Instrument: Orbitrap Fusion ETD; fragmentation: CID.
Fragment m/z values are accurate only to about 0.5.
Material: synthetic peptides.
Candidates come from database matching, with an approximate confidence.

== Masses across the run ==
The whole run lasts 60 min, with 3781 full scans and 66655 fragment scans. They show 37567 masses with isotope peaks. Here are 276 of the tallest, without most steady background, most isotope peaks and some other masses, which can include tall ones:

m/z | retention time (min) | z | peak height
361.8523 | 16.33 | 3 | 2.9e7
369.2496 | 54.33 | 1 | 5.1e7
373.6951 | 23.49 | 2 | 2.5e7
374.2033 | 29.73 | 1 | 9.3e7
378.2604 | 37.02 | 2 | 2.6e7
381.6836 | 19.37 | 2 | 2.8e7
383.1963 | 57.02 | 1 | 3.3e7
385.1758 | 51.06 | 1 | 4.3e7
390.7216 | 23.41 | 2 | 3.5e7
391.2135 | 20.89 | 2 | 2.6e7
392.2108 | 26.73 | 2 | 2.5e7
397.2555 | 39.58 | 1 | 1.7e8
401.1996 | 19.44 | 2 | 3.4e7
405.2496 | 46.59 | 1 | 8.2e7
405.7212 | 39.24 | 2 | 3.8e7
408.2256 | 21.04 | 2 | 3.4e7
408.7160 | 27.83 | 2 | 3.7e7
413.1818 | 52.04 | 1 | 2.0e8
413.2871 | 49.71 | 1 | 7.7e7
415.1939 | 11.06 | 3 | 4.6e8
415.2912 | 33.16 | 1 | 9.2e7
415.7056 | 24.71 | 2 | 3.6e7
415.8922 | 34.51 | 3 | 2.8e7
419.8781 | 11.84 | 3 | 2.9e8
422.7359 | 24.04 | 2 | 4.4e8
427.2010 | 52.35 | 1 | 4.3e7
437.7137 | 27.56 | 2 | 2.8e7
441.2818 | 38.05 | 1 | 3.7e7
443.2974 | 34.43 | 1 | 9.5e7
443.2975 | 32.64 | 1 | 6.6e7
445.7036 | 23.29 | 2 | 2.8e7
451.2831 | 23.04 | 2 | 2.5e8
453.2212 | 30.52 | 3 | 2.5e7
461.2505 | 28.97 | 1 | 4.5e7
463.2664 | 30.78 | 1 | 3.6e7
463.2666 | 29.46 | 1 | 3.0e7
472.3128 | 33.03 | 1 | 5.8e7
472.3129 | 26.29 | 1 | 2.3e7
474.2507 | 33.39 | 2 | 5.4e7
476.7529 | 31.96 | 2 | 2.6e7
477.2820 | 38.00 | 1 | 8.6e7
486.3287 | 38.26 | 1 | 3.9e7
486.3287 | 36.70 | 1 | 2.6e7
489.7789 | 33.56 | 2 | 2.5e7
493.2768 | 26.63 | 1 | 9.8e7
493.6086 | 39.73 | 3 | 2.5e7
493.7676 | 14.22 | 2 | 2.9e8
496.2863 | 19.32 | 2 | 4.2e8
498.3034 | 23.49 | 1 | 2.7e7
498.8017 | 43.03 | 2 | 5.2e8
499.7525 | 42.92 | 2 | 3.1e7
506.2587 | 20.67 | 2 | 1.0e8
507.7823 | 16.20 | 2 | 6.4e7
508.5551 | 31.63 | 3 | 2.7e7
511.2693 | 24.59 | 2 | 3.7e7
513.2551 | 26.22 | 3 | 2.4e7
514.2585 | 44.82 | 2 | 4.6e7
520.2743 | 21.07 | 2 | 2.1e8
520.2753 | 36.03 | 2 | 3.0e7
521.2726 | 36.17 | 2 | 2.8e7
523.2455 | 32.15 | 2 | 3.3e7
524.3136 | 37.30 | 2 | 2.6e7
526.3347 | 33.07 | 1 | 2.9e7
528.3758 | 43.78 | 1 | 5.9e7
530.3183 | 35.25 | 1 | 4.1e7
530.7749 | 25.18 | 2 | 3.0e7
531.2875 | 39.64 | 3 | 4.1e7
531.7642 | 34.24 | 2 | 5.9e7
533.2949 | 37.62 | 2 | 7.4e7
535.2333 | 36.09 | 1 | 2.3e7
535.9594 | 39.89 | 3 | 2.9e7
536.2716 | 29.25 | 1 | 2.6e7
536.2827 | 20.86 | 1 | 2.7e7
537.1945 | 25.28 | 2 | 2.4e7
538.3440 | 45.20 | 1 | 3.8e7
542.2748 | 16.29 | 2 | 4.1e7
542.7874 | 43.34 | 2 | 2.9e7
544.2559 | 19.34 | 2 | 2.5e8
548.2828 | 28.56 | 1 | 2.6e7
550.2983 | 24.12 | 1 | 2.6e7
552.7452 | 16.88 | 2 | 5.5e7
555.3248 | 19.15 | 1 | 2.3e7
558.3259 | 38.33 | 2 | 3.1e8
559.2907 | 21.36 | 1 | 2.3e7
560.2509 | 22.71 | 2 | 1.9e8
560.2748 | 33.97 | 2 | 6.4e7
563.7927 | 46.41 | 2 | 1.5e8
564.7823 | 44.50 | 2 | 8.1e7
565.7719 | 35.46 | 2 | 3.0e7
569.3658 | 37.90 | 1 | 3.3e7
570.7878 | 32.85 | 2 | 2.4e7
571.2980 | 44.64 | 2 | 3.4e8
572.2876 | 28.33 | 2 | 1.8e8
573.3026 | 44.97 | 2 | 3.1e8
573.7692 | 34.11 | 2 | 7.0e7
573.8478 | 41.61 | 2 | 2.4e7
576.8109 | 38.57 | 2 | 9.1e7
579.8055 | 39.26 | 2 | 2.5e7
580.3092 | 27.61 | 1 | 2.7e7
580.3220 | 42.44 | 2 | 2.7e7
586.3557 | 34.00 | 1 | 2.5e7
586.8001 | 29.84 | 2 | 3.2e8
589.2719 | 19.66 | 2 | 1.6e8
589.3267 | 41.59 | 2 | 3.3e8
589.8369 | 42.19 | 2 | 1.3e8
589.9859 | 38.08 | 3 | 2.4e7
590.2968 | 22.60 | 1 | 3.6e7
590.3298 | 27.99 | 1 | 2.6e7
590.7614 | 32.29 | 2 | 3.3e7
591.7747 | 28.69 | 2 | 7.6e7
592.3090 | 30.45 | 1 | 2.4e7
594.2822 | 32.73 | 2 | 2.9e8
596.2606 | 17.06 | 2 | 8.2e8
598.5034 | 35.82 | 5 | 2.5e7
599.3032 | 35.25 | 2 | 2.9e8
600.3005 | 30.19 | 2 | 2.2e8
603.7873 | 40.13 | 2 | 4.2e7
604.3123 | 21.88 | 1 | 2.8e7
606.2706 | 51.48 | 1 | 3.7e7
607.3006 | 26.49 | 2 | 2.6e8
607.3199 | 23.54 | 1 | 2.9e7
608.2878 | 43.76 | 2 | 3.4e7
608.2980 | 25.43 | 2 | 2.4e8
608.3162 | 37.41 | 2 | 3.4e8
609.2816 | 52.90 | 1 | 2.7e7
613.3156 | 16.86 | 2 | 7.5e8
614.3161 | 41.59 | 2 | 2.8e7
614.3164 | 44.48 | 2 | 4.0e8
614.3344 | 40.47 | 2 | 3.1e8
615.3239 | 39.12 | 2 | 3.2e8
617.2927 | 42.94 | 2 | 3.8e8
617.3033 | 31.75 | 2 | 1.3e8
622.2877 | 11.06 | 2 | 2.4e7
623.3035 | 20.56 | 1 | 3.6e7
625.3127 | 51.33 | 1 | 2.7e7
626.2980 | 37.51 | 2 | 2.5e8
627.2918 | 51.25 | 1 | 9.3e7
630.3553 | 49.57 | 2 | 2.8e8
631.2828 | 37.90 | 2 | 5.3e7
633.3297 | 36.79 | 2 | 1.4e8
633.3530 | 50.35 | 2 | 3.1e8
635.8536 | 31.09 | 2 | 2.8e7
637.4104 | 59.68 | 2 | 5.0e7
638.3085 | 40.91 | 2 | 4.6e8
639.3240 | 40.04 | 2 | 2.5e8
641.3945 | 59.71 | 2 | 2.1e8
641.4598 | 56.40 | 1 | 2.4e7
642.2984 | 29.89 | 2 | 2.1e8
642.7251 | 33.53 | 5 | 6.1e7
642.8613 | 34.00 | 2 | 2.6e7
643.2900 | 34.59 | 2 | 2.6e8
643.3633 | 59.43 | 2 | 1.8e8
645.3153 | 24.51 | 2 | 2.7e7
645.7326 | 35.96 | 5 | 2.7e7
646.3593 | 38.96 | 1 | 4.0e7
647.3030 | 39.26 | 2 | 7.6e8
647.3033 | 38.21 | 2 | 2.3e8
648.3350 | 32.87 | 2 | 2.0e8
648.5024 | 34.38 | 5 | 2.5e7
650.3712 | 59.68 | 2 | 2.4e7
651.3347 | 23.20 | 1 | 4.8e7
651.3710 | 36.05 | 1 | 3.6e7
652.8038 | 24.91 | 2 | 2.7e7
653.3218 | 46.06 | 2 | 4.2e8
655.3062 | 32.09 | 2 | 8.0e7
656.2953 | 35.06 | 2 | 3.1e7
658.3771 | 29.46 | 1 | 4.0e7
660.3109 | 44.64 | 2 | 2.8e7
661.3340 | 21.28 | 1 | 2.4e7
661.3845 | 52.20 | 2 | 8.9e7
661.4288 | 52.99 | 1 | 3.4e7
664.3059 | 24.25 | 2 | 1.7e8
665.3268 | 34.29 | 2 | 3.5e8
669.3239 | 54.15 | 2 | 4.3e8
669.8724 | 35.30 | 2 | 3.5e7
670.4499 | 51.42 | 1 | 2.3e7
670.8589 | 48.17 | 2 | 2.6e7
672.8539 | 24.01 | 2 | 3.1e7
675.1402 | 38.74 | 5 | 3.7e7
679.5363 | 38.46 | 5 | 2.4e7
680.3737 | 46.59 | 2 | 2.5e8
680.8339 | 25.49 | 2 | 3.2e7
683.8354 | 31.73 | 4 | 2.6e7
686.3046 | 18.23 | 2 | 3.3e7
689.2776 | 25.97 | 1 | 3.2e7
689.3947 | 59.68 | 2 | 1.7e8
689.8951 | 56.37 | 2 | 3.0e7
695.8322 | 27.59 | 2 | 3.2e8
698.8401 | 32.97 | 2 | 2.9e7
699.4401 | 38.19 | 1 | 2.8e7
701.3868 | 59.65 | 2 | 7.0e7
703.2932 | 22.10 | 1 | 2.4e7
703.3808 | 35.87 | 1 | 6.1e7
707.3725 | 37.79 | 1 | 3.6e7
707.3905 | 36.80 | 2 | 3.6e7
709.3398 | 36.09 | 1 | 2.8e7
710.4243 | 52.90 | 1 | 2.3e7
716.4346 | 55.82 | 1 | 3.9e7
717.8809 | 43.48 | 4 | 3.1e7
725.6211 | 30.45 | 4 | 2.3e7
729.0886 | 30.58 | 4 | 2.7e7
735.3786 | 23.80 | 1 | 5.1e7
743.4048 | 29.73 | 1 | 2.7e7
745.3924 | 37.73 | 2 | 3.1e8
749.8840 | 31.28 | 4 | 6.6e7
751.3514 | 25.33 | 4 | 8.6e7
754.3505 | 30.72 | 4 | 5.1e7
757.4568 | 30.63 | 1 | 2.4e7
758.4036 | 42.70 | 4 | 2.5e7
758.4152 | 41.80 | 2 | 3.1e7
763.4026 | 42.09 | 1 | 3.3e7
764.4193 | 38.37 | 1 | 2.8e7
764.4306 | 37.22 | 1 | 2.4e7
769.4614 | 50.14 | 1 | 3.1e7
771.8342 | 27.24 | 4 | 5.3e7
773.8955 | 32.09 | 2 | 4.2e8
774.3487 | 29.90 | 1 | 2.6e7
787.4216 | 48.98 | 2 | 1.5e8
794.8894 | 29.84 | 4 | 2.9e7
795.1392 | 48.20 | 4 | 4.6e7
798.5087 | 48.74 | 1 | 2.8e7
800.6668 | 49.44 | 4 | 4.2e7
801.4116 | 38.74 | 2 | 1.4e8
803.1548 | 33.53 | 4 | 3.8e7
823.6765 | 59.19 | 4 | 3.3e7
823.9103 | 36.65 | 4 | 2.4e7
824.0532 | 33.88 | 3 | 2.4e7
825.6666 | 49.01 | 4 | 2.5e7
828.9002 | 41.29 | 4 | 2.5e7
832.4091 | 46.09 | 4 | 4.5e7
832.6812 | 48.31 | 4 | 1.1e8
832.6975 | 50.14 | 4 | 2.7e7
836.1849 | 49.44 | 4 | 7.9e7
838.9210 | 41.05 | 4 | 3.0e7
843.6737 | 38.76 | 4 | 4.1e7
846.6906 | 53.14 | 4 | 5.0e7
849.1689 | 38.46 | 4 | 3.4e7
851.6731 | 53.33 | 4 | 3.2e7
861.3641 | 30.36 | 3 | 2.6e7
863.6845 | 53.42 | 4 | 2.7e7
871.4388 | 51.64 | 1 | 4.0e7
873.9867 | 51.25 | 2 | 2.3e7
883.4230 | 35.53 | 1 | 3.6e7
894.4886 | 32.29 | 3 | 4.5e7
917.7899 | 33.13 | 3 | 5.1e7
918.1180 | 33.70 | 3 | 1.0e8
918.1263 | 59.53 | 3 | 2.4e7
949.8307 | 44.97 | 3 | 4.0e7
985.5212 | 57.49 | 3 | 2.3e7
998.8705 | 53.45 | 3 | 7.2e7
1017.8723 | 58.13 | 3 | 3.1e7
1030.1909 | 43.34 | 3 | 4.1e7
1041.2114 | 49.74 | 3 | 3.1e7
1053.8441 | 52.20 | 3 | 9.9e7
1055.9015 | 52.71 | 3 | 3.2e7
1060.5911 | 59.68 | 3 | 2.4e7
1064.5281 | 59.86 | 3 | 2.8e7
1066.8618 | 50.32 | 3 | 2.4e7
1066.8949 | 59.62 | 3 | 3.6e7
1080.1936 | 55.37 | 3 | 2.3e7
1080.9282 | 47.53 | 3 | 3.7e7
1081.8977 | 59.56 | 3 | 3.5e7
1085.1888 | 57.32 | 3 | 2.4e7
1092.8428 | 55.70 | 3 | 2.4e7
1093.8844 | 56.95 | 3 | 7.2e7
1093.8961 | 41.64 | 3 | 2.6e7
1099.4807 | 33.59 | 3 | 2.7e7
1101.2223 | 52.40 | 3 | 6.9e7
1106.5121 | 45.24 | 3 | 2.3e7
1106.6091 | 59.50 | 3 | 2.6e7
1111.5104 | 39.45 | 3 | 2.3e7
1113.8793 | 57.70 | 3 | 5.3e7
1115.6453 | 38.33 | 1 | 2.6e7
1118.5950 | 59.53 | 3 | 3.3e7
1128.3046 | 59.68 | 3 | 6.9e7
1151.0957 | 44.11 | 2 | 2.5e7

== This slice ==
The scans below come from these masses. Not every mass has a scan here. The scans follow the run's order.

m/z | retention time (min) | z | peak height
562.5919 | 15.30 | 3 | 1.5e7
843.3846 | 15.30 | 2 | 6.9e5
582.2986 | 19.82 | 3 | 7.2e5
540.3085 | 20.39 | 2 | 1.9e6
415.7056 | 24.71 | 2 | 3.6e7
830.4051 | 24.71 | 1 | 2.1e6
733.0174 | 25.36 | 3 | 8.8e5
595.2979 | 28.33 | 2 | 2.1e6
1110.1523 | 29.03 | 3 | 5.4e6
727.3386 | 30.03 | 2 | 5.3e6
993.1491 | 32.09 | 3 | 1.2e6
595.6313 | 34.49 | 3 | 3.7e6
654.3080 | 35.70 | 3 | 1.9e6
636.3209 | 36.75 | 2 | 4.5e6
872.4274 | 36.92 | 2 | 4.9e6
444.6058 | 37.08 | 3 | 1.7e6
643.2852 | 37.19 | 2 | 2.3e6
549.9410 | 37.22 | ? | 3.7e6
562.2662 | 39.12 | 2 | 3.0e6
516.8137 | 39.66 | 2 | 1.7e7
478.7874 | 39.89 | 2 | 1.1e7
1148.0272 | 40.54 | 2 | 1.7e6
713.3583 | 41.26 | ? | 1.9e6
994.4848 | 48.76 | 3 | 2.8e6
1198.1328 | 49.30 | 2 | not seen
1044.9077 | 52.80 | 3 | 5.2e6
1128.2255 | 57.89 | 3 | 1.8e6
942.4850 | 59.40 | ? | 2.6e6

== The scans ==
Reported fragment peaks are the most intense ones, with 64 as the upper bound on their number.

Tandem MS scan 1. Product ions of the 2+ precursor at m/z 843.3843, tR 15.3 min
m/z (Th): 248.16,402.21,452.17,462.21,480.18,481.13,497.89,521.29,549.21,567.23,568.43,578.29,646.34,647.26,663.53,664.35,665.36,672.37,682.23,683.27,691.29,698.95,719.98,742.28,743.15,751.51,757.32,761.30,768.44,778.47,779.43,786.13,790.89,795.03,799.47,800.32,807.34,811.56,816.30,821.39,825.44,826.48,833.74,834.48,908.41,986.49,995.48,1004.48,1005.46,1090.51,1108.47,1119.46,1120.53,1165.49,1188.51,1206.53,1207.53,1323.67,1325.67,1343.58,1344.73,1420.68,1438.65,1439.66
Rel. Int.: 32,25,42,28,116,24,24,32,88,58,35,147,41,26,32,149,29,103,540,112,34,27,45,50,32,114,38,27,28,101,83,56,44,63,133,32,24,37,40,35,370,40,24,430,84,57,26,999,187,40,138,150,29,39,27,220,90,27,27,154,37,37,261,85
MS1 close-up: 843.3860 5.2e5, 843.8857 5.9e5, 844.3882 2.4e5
Best hit: PSSAHSDPESLGGTDTK
ID confidence: 99%
Peak assignments:
ion	m/z
y2	248.16
y5	521.29
y6	578.29
y7	691.29
y8	778.47
y10	1004.48
y11	1119.46
y12	1206.53
y13	1343.58
y13++	672.37
y15++	751.51
y16++	795.03
b5	480.18
b6	567.23
b7	682.23
b9	908.41
b10	995.48
b11	1108.47
b12	1165.49
b14	1323.67
b15	1438.65
y10-H2O	986.49
y12-H2O	1188.51
y13-H2O	1325.67
b5-H2O	462.21
b6-H2O	549.21
b7-H2O	664.35
b11-H2O	1090.51
b15-H2O	1420.68
a5	452.17
p-H2O++	834.48
b5 iso1	481.13
b7-H2O iso1	665.36
b7 iso1	683.27
y10 iso1	1005.46
y11 iso1	1120.53
y12 iso1	1207.53
y13 iso1	1344.73
b15 iso1	1439.66

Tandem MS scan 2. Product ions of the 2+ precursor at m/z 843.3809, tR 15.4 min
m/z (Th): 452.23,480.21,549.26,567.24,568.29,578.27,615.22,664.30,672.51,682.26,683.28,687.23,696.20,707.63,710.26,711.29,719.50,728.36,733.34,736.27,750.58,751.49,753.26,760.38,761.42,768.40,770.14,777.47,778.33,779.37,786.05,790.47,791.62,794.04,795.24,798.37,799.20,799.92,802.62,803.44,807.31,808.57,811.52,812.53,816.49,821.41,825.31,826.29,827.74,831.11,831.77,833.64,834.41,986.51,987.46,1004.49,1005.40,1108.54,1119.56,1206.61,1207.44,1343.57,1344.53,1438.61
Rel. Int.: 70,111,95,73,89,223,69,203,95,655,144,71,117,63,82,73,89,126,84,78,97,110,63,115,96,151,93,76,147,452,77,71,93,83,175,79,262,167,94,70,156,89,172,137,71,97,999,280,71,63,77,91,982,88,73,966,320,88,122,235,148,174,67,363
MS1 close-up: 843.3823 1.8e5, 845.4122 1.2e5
Same precursor as scan 1 and at about the same time. The peaks in common include that scan's y6, y8, y10, y11, y12, y13, y13++ and y15++.
Best hit: PSSAHSDPESLGGTDTK
ID confidence: 99%
Peak assignments:
ion	m/z
y6	578.27
y8	778.33
y10	1004.49
y11	1119.56
y12	1206.61
y13	1343.57
y13++	672.51
y15++	751.49
b5	480.21
b6	567.24
b7	682.26
b8	779.37
b11	1108.54
b15	1438.61
y8-H2O	760.38
y10-H2O	986.51
y16-H2O++	786.05
b6-H2O	549.26
b7-H2O	664.30
a5	452.23
p-H2O++	834.41
b7 iso1	683.28
y10 iso1	1005.40
y12 iso1	1207.44
y13 iso1	1344.53

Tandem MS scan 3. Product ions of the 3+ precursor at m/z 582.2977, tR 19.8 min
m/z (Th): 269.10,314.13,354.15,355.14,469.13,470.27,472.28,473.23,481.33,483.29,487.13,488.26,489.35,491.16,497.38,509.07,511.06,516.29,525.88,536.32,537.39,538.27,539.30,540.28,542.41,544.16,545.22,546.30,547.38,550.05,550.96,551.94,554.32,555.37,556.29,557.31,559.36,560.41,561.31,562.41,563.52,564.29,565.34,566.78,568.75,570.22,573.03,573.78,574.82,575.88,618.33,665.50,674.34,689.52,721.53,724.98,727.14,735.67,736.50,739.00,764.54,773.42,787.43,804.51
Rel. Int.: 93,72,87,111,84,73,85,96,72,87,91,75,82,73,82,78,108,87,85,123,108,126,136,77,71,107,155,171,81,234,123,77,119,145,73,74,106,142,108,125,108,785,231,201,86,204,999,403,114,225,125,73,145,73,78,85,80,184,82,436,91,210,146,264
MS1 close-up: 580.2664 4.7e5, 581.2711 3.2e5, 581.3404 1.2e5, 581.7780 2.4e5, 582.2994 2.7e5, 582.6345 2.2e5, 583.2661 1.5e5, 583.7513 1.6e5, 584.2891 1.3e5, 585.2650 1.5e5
Best hit: HMFQTQGKIGNQVEK
ID confidence: 99%
Peak assignments:
ion	m/z
y6	674.34
y7	787.43
y12++	665.50
y13++	739.00
y14++	804.51
b2	269.10
b4	544.16
b6	773.42
b9++	536.32
b13++	735.67

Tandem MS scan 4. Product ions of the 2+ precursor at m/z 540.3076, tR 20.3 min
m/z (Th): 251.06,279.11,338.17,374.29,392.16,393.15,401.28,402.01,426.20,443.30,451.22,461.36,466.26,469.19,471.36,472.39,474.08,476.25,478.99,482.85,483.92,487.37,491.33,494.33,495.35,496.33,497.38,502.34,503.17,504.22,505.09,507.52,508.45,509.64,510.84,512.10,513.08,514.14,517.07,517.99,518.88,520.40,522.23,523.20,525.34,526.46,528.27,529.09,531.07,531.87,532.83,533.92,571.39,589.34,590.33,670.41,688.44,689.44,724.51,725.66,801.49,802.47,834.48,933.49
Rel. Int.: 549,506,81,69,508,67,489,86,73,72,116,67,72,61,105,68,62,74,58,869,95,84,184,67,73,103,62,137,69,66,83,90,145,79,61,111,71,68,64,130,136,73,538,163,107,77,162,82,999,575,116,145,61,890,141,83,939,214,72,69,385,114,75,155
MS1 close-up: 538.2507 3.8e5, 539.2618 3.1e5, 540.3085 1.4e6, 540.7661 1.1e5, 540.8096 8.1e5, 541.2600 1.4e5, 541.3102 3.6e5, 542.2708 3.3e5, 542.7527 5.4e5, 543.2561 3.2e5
Best hit: DYLVSKQVK
ID confidence: 99%
Peak assignments:
ion	m/z
y4	502.34
y5	589.34
y6	688.44
y7	801.49
y7++	401.28
y8++	482.85
b2	279.11
b3	392.16
b4	491.33
b7	834.48
b8	933.49
y5-H2O	571.39
y6-H2O	670.41
a2	251.06
p-H2O++	531.07
b3 iso1	393.15
y5 iso1	590.33
y6 iso1	689.44
y7 iso1	802.47

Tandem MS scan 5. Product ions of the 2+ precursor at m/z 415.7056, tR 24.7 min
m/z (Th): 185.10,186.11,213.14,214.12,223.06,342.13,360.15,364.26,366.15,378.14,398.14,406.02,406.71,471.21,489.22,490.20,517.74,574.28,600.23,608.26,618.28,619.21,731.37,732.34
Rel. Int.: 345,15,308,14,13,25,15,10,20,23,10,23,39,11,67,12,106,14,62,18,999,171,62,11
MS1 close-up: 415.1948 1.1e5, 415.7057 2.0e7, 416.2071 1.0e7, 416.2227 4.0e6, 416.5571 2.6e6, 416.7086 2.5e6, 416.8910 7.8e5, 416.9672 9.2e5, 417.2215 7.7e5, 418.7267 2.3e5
Best hit: VIEEHFG
ID confidence: 99%
Peak assignments:
ion	m/z
y2	223.06
y3	360.15
y4	489.22
y5	618.28
y6	731.37
b2	213.14
b5	608.26
b6++	378.14
y5-H2O	600.23
a2	185.10
p-H2O++	406.71
y4 iso1	490.20
y5 iso1	619.21
y6 iso1	732.34

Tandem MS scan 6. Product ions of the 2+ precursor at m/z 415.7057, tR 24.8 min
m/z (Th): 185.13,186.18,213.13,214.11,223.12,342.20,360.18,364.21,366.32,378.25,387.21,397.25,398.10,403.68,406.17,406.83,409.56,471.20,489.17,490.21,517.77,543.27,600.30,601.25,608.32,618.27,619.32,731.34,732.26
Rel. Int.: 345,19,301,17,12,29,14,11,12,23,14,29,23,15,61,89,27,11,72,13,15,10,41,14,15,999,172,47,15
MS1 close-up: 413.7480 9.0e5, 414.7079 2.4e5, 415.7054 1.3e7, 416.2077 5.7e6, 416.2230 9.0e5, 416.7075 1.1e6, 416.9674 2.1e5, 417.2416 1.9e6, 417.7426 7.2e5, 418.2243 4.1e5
The same precursor as scan 5 and at about the same time. The peaks in common include that scan's b2, b5, b6++, y2, y3, y4, y5 and y6.
Best hit: VIEEHFG
ID confidence: 99%
Peak assignments:
ion	m/z
y2	223.12
y3	360.18
y4	489.17
y5	618.27
y6	731.34
b2	213.13
b5	608.32
b6++	378.25
y5-H2O	600.30
a2	185.13
p-H2O++	406.83
y4 iso1	490.21
y5-H2O iso1	601.25
y5 iso1	619.32
y6 iso1	732.26

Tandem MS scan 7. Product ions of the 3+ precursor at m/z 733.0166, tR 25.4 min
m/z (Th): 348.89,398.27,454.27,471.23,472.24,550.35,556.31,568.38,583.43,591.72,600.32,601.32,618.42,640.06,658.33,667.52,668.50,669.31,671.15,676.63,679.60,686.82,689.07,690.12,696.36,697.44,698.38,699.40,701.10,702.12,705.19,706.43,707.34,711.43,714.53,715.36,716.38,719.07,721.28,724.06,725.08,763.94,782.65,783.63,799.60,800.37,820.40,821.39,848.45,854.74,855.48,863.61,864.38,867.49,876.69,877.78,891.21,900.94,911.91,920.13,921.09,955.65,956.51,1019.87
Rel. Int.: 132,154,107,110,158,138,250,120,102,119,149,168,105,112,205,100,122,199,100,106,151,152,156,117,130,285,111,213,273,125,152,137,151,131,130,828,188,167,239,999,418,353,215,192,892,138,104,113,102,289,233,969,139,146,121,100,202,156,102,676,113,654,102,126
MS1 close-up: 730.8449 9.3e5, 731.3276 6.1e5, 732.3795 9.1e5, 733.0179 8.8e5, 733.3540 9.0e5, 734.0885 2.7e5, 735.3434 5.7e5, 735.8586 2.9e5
Best hit: TGEALQAESQAPKELSQAHSD
ID confidence: 99%
Peak assignments:
ion	m/z
y10++	556.31
y11++	591.72
y14++	763.94
y15++	799.60
y16++	863.61
y17++	920.13
y18++	955.65
b5	472.24
b6	600.32
b5-H2O	454.27
y13++ or y20+++	699.40

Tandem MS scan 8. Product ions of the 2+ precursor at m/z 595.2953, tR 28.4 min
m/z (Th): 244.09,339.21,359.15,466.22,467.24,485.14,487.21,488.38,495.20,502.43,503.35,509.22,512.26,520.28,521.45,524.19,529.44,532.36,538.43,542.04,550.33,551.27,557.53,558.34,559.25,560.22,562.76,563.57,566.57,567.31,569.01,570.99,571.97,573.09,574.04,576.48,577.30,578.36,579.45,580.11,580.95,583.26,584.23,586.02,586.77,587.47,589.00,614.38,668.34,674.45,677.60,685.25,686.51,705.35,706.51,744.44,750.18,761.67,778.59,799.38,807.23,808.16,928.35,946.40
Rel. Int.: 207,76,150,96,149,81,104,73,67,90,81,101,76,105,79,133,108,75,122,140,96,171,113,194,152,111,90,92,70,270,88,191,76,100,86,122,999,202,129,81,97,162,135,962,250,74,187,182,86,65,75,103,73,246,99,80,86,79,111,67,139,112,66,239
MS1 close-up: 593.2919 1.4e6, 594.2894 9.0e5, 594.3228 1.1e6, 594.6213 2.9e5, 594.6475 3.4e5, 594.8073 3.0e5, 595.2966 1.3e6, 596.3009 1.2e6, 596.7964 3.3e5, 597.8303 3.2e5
Best hit: EGLGQFAQDPK
ID confidence: 99%
Peak assignments:
ion	m/z
y2	244.09
y3	359.15
y4	487.21
y5	558.34
y6	705.35
y9++	502.43
b5	485.14
b9	946.40
b4-H2O	339.21
b5-H2O	467.24
b7-H2O	685.25
b9-H2O	928.35
p-H2O++	586.02
y6 iso1	706.51

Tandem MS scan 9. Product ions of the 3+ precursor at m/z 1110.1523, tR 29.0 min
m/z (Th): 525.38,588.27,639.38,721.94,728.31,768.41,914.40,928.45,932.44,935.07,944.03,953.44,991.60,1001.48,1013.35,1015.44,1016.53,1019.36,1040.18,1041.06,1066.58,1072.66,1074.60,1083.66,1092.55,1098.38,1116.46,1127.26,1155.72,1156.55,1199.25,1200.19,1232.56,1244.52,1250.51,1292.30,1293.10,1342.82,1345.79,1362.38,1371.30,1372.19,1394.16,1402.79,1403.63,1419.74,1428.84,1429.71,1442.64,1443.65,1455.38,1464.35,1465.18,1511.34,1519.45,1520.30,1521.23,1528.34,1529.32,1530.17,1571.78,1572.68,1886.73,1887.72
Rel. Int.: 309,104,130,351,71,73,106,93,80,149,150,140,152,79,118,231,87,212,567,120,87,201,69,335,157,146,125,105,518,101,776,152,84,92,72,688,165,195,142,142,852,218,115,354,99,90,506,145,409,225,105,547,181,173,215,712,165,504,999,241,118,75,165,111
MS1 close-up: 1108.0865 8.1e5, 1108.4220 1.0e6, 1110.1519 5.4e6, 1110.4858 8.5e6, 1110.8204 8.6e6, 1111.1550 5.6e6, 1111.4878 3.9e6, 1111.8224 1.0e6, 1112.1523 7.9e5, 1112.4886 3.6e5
Best hit: IC(cam)QADGTWSGSSPHC(cam)IEPTQTSC(cam)ENPGVPR
ID confidence: 99%
Peak assignments:
ion	m/z
y5	525.38
y6	639.38
y7	768.41
y8	928.45
y9	1015.44
y10	1116.46
y11	1244.52
y13	1442.64
y13++	721.94
y14	1571.78
y17++	991.60
y18++	1040.18
y19++	1083.66
y20++	1127.26
y21++	1155.72
y22++	1199.25
y23++	1292.30
y24++	1342.82
y25++	1371.30
y26++	1428.84
y27++	1464.35
y28++	1528.34
y29+++	1072.66
b5	588.27
b8	932.44
b9	1019.36
b12	1250.51
b17	1886.73
b17++	944.03
b25++	1402.79
b28++	1529.32
y19-H2O++	1074.60
y26-H2O++	1419.74
b7-H2O	728.31
b9-H2O	1001.48
b12-H2O	1232.56
b17-H2O++	935.07
b28-H2O++	1520.30
b24++ or y12	1345.79
y9 iso1	1016.53
y13 iso1	1443.65
y14 iso1	1572.68
b17 iso1	1887.72

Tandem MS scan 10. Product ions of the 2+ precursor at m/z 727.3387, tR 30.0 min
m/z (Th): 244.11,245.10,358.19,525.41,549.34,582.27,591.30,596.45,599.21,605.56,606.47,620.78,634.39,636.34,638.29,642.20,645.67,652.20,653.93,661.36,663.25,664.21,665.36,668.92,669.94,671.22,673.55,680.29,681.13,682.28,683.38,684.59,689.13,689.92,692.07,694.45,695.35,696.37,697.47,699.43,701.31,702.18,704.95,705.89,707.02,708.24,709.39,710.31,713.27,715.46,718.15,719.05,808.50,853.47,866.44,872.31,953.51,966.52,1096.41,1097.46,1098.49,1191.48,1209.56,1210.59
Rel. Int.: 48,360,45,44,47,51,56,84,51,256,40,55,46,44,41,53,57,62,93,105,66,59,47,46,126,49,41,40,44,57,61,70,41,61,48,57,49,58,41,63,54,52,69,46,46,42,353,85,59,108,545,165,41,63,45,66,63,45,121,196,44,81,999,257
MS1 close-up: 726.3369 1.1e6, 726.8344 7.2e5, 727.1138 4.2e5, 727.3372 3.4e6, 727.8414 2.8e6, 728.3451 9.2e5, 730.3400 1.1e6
Best hit: DQLGSSFHSHLPE
ID confidence: 65%
Could also be: NELGSSFHSHLPE (confidence 30%)
Peak assignments (first sequence):
ion	m/z
y2	245.10
y3	358.19
y5	582.27
y7	866.44
y8	953.51
y10	1097.46
y11	1210.59
y12++	669.94
b2	244.11
b8	872.31
b10	1096.41
b11	1209.56
b12++	653.93
y6-H2O	701.31
b11-H2O	1191.48
b11-H2O++	596.45
b11++ or y11++	605.56
p-H2O++	718.15
y10 iso1	1098.49

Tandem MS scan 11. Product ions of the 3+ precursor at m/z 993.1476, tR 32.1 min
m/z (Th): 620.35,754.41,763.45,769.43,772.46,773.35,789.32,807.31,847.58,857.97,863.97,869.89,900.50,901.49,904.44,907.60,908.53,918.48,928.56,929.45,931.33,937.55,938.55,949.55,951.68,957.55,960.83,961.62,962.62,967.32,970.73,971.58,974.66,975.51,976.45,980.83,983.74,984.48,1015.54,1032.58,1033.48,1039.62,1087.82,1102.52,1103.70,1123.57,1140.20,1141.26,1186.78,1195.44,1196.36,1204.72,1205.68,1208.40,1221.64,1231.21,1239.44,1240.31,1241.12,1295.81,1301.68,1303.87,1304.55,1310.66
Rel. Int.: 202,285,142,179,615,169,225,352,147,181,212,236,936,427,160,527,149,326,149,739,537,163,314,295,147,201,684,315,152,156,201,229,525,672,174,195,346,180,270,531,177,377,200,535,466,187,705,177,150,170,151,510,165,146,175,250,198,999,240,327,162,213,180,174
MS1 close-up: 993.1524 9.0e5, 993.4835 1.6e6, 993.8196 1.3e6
Best hit: GEALQAESQAPKELSQAHSDGAPLWNSR
ID confidence: 99%
Peak assignments:
ion	m/z
y6	772.46
y8	900.50
y9	1015.54
y10	1102.52
y11	1239.44
y12	1310.66
y14++	763.45
y19++	1032.58
y21++	1140.20
y22++	1204.72
y23++	1240.31
y24++	1304.55
y25+++	907.60
y26+++	931.33
b18++	938.55
b20++	1039.62
b25++	1301.68
y11-H2O	1221.64
b8-NH3	769.43
b17++ or y24+++	869.89
y6 iso1	773.35
y8 iso1	901.49

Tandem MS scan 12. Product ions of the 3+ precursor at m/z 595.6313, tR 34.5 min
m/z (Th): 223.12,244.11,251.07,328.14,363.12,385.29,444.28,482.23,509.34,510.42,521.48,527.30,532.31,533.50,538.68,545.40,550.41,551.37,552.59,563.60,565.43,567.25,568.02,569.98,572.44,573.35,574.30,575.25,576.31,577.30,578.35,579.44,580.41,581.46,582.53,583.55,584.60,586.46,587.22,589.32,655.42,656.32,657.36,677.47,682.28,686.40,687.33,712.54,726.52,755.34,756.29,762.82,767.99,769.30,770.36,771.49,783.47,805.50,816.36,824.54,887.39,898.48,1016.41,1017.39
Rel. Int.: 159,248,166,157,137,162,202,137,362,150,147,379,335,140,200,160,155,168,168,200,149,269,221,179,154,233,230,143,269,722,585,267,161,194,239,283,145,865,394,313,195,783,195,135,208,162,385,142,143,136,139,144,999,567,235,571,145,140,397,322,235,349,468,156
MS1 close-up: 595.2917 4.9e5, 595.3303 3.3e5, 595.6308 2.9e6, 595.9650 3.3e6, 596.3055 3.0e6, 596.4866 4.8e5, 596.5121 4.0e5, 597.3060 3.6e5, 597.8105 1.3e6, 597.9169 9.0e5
Best hit: HIYIC(cam)EAELFQHPK
ID confidence: 99%
Peak assignments:
ion	m/z
y2	244.11
y4	509.34
y5	656.32
y6	769.30
y6++	385.29
y7	898.48
y11++	686.40
y12++	767.99
y13++	824.54
b2	251.07
b4	527.30
b5	687.33
b6	816.36
b7	887.39
b7++	444.28
b8	1016.41
b9++	565.43
b12++	771.49
a2	223.12
y4 iso1	510.42
y5 iso1	657.36
y6 iso1	770.36
b8 iso1	1017.39

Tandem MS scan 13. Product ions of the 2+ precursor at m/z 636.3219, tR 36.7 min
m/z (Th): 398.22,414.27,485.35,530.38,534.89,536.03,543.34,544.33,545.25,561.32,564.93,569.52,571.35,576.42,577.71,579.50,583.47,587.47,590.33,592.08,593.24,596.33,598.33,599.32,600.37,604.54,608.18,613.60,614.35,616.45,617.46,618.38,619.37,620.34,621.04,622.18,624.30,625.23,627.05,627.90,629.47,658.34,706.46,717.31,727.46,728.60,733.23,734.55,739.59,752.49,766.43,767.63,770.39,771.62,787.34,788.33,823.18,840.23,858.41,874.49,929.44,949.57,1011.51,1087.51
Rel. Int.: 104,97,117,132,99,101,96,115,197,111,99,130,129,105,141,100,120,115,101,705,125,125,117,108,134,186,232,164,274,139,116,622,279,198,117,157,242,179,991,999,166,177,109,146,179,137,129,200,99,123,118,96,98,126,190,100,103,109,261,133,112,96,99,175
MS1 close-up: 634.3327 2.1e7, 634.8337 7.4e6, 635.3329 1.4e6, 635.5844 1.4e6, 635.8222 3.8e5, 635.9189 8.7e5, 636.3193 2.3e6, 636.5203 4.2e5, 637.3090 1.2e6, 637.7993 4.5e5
Best hit: AISAAAEIFHGNA
ID confidence: 99%
Peak assignments:
ion	m/z
y4	398.22
y5	545.25
y6	658.34
y7	787.34
y8	858.41
y9	929.44
y11	1087.51
b5	414.27
b6	485.35
b7	614.35
b8	727.46
b9	874.49
b10	1011.51
y7-NH3	770.39
b7-H2O	596.33
b12++ or y12-H2O++	592.08
p-H2O++	627.05
y7 iso1	788.33

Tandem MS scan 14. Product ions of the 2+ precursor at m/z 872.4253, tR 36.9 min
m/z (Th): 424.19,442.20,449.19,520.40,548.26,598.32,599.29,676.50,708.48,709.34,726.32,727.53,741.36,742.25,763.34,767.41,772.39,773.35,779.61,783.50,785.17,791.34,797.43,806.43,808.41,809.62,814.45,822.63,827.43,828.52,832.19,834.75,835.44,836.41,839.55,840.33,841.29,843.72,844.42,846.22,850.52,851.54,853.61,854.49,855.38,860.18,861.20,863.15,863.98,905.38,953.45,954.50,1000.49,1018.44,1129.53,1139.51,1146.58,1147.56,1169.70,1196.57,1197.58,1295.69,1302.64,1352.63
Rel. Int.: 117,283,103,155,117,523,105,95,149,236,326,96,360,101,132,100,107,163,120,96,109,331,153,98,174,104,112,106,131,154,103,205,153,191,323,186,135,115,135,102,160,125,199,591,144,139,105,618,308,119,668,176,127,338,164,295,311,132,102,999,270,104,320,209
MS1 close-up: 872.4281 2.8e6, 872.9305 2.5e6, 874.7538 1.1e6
Best hit: VYEGVGWNIQGVHTQG
ID confidence: 99%
Peak assignments:
ion	m/z
y4	442.20
y6	598.32
y7	726.32
y8	839.55
y9	953.45
y10	1139.51
y11	1196.57
y12	1295.69
y13	1352.63
y14++	741.36
b4	449.19
b5	548.26
b7	791.34
b8	905.38
b9	1018.44
b10	1146.58
b12	1302.64
y4-H2O	424.19
y7-NH3	709.34
b7-H2O	773.35
b9-H2O	1000.49
b10-NH3	1129.53
a7	763.34
p-H2O++	863.15
y6 iso1	599.29
y9 iso1	954.50
b10 iso1	1147.56
y11 iso1	1197.58

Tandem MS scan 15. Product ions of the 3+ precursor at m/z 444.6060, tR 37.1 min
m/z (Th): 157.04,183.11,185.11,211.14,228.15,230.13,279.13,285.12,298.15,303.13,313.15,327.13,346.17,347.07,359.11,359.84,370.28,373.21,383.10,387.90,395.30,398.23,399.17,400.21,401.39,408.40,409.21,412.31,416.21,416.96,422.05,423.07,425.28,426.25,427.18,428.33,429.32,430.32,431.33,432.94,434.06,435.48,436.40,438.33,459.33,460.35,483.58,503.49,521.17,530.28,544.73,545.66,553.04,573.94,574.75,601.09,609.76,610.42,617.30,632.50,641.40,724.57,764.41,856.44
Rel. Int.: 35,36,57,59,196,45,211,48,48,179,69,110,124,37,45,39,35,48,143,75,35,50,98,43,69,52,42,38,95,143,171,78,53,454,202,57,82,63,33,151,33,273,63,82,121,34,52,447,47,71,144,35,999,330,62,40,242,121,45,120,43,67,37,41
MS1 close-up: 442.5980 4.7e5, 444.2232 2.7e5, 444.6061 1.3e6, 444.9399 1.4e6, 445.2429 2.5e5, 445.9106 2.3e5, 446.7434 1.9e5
Best hit: LNVLKFSAIAQK
ID confidence: 99%
Peak assignments:
ion	m/z
y3	346.17
y4	459.33
y5	530.28
y6	617.30
y7	764.41
y7++	383.10
y9++	503.49
y10++	553.04
y11++	609.76
b2	228.15
b3	327.13
b2-NH3	211.14
y4 iso1	460.35

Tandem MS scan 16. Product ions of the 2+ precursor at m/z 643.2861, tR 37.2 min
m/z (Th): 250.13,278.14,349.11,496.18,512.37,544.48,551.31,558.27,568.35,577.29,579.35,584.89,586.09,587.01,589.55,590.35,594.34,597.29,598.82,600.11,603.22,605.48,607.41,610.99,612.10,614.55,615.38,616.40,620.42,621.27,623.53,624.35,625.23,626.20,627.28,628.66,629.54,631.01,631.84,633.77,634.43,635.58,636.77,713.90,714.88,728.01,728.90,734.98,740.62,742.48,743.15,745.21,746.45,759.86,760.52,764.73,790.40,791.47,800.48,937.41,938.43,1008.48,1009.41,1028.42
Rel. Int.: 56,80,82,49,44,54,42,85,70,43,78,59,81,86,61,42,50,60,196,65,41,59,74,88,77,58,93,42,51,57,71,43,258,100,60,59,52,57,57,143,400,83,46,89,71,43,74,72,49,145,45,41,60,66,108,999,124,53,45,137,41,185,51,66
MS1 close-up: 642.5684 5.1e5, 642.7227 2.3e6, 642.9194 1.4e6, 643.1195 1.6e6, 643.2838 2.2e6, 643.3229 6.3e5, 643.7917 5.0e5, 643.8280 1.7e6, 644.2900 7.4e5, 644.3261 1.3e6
Best hit: NYAFTMHYPAA
ID confidence: 99%
Peak assignments:
ion	m/z
y5	558.27
y7	790.40
y8	937.41
y9	1008.48
b2	278.14
b3	349.11
b4	496.18
b5	597.29
b8	1028.42
b10++	598.82
b5-H2O	579.35
a2	250.13
p-H2O++	634.43
y7 iso1	791.47
y8 iso1	938.43
y9 iso1	1009.41

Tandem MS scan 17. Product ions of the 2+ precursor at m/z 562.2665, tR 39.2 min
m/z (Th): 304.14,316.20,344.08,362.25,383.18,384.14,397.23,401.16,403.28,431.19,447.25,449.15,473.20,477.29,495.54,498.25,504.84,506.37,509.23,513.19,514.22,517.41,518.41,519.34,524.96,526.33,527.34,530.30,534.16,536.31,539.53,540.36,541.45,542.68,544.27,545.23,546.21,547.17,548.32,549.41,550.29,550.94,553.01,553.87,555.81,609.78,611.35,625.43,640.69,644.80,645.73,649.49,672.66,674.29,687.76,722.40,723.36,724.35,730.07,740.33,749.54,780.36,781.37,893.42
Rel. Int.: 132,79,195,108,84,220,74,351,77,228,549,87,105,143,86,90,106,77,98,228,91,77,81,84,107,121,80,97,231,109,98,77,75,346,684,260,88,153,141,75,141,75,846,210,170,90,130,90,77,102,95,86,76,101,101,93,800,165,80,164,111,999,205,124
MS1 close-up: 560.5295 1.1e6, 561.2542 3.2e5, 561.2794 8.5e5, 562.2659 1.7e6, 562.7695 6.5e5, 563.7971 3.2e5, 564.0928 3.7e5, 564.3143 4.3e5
Best hit: DDLGPLELHD
ID confidence: 99%
Peak assignments:
ion	m/z
y3	384.14
y4	513.19
y6	723.36
y6++	362.25
y7	780.36
y8	893.42
y8++	447.25
y9++	504.84
b3	344.08
b4	401.16
b5	498.25
b6	611.35
b7	740.33
b4-H2O	383.18
a3	316.20
p-H2O++	553.01
y4 iso1	514.22
y6 iso1	724.35
y7 iso1	781.37

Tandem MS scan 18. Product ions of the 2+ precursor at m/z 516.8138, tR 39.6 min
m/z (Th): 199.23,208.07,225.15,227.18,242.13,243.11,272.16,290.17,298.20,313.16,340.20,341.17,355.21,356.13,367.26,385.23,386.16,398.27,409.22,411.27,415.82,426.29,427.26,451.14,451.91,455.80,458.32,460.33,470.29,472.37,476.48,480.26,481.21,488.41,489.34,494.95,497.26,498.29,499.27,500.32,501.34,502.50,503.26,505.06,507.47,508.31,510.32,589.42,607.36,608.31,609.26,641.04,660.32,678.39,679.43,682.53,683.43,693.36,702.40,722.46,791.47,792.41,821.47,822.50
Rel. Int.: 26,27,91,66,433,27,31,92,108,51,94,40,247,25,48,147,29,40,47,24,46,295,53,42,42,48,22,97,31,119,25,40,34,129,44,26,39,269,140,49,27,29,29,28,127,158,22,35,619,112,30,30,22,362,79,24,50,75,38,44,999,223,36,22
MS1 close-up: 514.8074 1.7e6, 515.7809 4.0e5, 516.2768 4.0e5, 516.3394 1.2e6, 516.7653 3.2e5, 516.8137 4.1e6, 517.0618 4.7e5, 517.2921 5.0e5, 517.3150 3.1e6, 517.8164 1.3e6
Best hit: IQLAPAVHLA
ID confidence: 99%
Peak assignments:
ion	m/z
y3	340.20
y5	510.32
y6	607.36
y7	678.39
y8	791.47
y9++	460.33
b2	242.13
b3	355.21
b4	426.29
b7	693.36
b9++	472.37
b2-NH3	225.15
b4-NH3	409.22
a4	398.27
b3 iso1	356.13
b4 iso1	427.26
y6 iso1	608.31
y7 iso1	679.43
y8 iso1	792.41

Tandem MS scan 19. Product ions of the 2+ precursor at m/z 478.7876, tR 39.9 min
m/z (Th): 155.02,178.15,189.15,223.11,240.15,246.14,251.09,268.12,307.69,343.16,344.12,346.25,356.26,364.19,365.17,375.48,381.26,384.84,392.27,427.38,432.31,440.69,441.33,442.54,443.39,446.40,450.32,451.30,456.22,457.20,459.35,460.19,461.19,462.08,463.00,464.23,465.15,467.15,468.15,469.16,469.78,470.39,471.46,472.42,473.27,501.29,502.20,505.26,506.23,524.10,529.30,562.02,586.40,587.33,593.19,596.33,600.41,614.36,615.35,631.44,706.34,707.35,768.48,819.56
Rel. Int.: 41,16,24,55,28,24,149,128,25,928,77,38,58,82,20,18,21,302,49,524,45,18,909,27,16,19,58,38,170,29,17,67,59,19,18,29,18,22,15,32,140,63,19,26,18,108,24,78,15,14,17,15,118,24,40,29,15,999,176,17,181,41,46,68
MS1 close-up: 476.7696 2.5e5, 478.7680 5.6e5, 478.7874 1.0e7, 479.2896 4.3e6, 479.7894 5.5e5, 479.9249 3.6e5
Best hit: HLLHLPGLG
ID confidence: 99%
Peak assignments:
ion	m/z
y2	189.15
y3	246.14
y4	343.16
y5	456.22
y7	706.34
y8	819.56
b2	251.09
b3	364.19
b4	501.29
b5	614.36
b7	768.48
b7++	384.84
b8++	441.33
b3-H2O	346.25
b5-H2O	596.33
a2	223.11
a5	586.40
p-H2O++	469.78
b3 iso1	365.17
y5 iso1	457.20
b4 iso1	502.20
b5 iso1	615.35
y7 iso1	707.35

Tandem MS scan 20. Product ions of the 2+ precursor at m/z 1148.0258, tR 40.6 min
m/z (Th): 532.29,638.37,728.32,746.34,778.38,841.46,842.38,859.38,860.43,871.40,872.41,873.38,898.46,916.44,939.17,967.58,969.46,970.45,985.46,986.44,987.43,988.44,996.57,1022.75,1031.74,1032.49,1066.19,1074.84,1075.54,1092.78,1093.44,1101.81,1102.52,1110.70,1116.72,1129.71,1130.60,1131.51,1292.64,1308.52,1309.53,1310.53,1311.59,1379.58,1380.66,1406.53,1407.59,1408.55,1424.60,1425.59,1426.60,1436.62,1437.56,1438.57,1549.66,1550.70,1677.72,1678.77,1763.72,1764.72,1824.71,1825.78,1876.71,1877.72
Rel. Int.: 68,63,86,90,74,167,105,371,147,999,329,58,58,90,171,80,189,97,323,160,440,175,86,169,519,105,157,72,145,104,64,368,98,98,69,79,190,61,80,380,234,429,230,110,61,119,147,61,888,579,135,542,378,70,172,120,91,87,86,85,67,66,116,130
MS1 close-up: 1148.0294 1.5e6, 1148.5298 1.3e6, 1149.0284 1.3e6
Best hit: TSPGQFGALGAC(cam)YNPGGQLGGASAG
ID confidence: 90%
Peak assignments:
ion	m/z
y7	532.29
y11	871.40
y12	985.46
y14	1308.52
y15	1379.58
y16	1436.62
y17	1549.66
y19	1677.72
y20	1824.71
b8	746.34
b9	859.38
b10	916.44
b11	987.43
b13	1310.53
b14	1424.60
b18	1763.72
b19	1876.71
b8-H2O	728.32
b9-H2O	841.46
b10-H2O	898.46
b11-H2O	969.46
b14-H2O	1406.53
b14-NH3	1407.59
b9 iso1	860.43
y11 iso1	872.41
y12 iso1	986.44
b11 iso1	988.44
y14 iso1	1309.53
b13 iso1	1311.59
y15 iso1	1380.66
b14-NH3 iso1	1408.55
b14 iso1	1425.59
y16 iso1	1437.56
y17 iso1	1550.70
y19 iso1	1678.77
b18 iso1	1764.72
y20 iso1	1825.78
b19 iso1	1877.72

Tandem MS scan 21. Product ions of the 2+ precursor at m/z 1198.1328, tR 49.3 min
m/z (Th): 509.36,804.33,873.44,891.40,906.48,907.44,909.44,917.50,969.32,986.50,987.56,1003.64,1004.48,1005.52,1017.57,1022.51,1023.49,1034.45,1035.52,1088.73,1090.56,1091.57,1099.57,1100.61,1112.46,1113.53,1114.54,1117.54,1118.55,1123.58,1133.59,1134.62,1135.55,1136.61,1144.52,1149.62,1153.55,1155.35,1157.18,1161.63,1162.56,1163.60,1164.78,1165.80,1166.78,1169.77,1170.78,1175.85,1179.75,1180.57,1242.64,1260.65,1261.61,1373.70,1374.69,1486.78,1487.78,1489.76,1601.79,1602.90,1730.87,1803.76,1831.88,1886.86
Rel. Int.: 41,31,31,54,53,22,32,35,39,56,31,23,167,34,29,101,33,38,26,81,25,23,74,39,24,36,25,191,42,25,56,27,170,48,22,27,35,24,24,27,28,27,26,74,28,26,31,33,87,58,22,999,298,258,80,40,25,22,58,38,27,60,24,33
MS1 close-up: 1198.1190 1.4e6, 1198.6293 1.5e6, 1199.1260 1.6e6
Best hit: LSSYLTEDILPEQGLQVSFQK
ID confidence: 90%
Peak assignments:
ion	m/z
y4	509.36
y8	906.48
y9	1034.45
y11	1260.65
y12	1373.70
y13	1486.78
y14	1601.79
y15	1730.87
y16	1831.88
b8	909.44
b9	1022.51
b10	1135.55
b13	1489.76
b17	1886.86
y9-NH3	1017.57
y11-H2O	1242.64
b8-H2O	891.40
b9-H2O	1004.48
b10-H2O	1117.54
y8 iso1	907.44
b9-H2O iso1	1005.52
b9 iso1	1023.49
y9 iso1	1035.52
b10-H2O iso1	1118.55
b10 iso1	1136.61
y11 iso1	1261.61
y12 iso1	1374.69
y13 iso1	1487.78
y14 iso1	1602.90

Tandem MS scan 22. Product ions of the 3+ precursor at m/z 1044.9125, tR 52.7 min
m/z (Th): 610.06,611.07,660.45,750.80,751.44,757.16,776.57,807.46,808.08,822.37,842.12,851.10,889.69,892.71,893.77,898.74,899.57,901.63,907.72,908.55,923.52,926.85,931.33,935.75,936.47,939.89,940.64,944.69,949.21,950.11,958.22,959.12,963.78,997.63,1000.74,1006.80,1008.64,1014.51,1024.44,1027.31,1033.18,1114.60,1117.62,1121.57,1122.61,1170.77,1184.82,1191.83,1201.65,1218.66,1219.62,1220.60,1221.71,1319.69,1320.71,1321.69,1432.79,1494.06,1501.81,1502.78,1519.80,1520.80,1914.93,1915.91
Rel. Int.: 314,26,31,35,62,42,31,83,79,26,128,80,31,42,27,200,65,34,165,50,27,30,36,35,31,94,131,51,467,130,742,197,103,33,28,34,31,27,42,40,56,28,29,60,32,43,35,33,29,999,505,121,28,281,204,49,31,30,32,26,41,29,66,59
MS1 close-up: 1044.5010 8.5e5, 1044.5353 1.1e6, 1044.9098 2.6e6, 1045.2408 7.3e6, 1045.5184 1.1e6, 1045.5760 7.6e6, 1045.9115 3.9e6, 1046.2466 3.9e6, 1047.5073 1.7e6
Best hit: TPVLQVHPLESPAMISLTPPTTATGVFSLK
ID confidence: 90%
Peak assignments:
ion	m/z
y7	751.44
y8	822.37
y9	923.52
y10	1024.44
y11	1121.57
y12	1218.66
y12++	610.06
y13	1319.69
y13++	660.45
y14	1432.79
y15	1519.80
b10	1114.60
b15++	807.46
b16++	851.10
b17++	907.72
b18	1914.93
b18++	958.22
b23++	1191.83
y15-H2O	1501.81
y27-H2O+++	939.89
b16-H2O++	842.12
b17-H2O++	898.74
b18-H2O++	949.21
b19-H2O++	997.63
y11 iso1	1122.61
y12 iso1	1219.62
y13 iso1	1320.71
y15 iso1	1520.80
b18 iso1	1915.91

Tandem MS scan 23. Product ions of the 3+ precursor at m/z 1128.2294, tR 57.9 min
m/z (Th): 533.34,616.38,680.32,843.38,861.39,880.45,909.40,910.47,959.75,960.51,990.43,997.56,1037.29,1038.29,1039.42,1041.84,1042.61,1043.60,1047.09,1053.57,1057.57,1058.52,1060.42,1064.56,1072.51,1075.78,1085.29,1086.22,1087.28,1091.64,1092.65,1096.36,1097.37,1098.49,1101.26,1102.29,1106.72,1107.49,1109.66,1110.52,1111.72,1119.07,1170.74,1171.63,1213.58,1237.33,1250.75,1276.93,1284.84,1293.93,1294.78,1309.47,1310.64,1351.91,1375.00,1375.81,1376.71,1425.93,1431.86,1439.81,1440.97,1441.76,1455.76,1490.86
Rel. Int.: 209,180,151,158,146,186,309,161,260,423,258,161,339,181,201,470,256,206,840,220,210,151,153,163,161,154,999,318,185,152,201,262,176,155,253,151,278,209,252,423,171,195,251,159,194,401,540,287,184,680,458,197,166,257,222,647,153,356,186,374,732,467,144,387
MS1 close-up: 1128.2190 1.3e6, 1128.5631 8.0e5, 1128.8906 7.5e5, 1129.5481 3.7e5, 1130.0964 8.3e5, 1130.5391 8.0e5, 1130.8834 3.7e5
Best hit: SALMVMYSC(cam)VASYC(cam)HPQLLLN(deam)LVDSPITAK
ID confidence: 75%
Could also be: SALMVMYSC(cam)VASYC(cam)HPQ(deam)LLLNLVDSPITAK (confidence 5%)
Peak assignments (first sequence):
ion	m/z
y6	616.38
y12	1284.84
y16++	880.45
y17++	960.51
y18++	1041.84
y19++	1085.29
y21++	1170.74
y22++	1250.75
y23++	1293.93
y24++	1375.81
y25++	1440.97
y26++	1490.86
y28+++	1075.78
b11	1213.58
b19++	1106.72

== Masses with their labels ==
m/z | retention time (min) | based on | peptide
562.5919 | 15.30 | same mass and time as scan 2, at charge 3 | PSSAHSDPESLGGTDTK
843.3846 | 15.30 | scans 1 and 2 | PSSAHSDPESLGGTDTK
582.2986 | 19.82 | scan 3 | HMFQTQGKIGNQVEK
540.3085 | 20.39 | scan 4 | DYLVSKQVK
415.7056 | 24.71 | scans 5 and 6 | VIEEHFG
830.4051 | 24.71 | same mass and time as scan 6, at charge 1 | VIEEHFG
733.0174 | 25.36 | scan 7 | TGEALQAESQAPKELSQAHSD
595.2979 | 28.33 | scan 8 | EGLGQFAQDPK
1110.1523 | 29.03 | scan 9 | IC(cam)QADGTWSGSSPHC(cam)IEPTQTSC(cam)ENPGVPR
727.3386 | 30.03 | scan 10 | DQLGSSFHSHLPE (uncertain)
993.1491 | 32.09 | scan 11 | GEALQAESQAPKELSQAHSDGAPLWNSR
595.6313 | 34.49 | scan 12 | HIYIC(cam)EAELFQHPK
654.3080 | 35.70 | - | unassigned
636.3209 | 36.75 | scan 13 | AISAAAEIFHGNA
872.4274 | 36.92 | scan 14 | VYEGVGWNIQGVHTQG
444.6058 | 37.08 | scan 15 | LNVLKFSAIAQK
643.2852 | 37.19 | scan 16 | NYAFTMHYPAA
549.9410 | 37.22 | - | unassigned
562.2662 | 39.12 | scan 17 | DDLGPLELHD
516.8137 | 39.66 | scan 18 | IQLAPAVHLA
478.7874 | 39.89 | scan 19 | HLLHLPGLG
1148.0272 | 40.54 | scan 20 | TSPGQFGALGAC(cam)YNPGGQLGGASAG
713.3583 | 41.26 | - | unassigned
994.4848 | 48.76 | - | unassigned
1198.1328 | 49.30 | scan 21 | LSSYLTEDILPEQGLQVSFQK
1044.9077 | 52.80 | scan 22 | TPVLQVHPLESPAMISLTPPTTATGVFSLK
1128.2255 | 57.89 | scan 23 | SALMVMYSC(cam)VASYC(cam)HPQLLLN(deam)LVDSPITAK (uncertain)
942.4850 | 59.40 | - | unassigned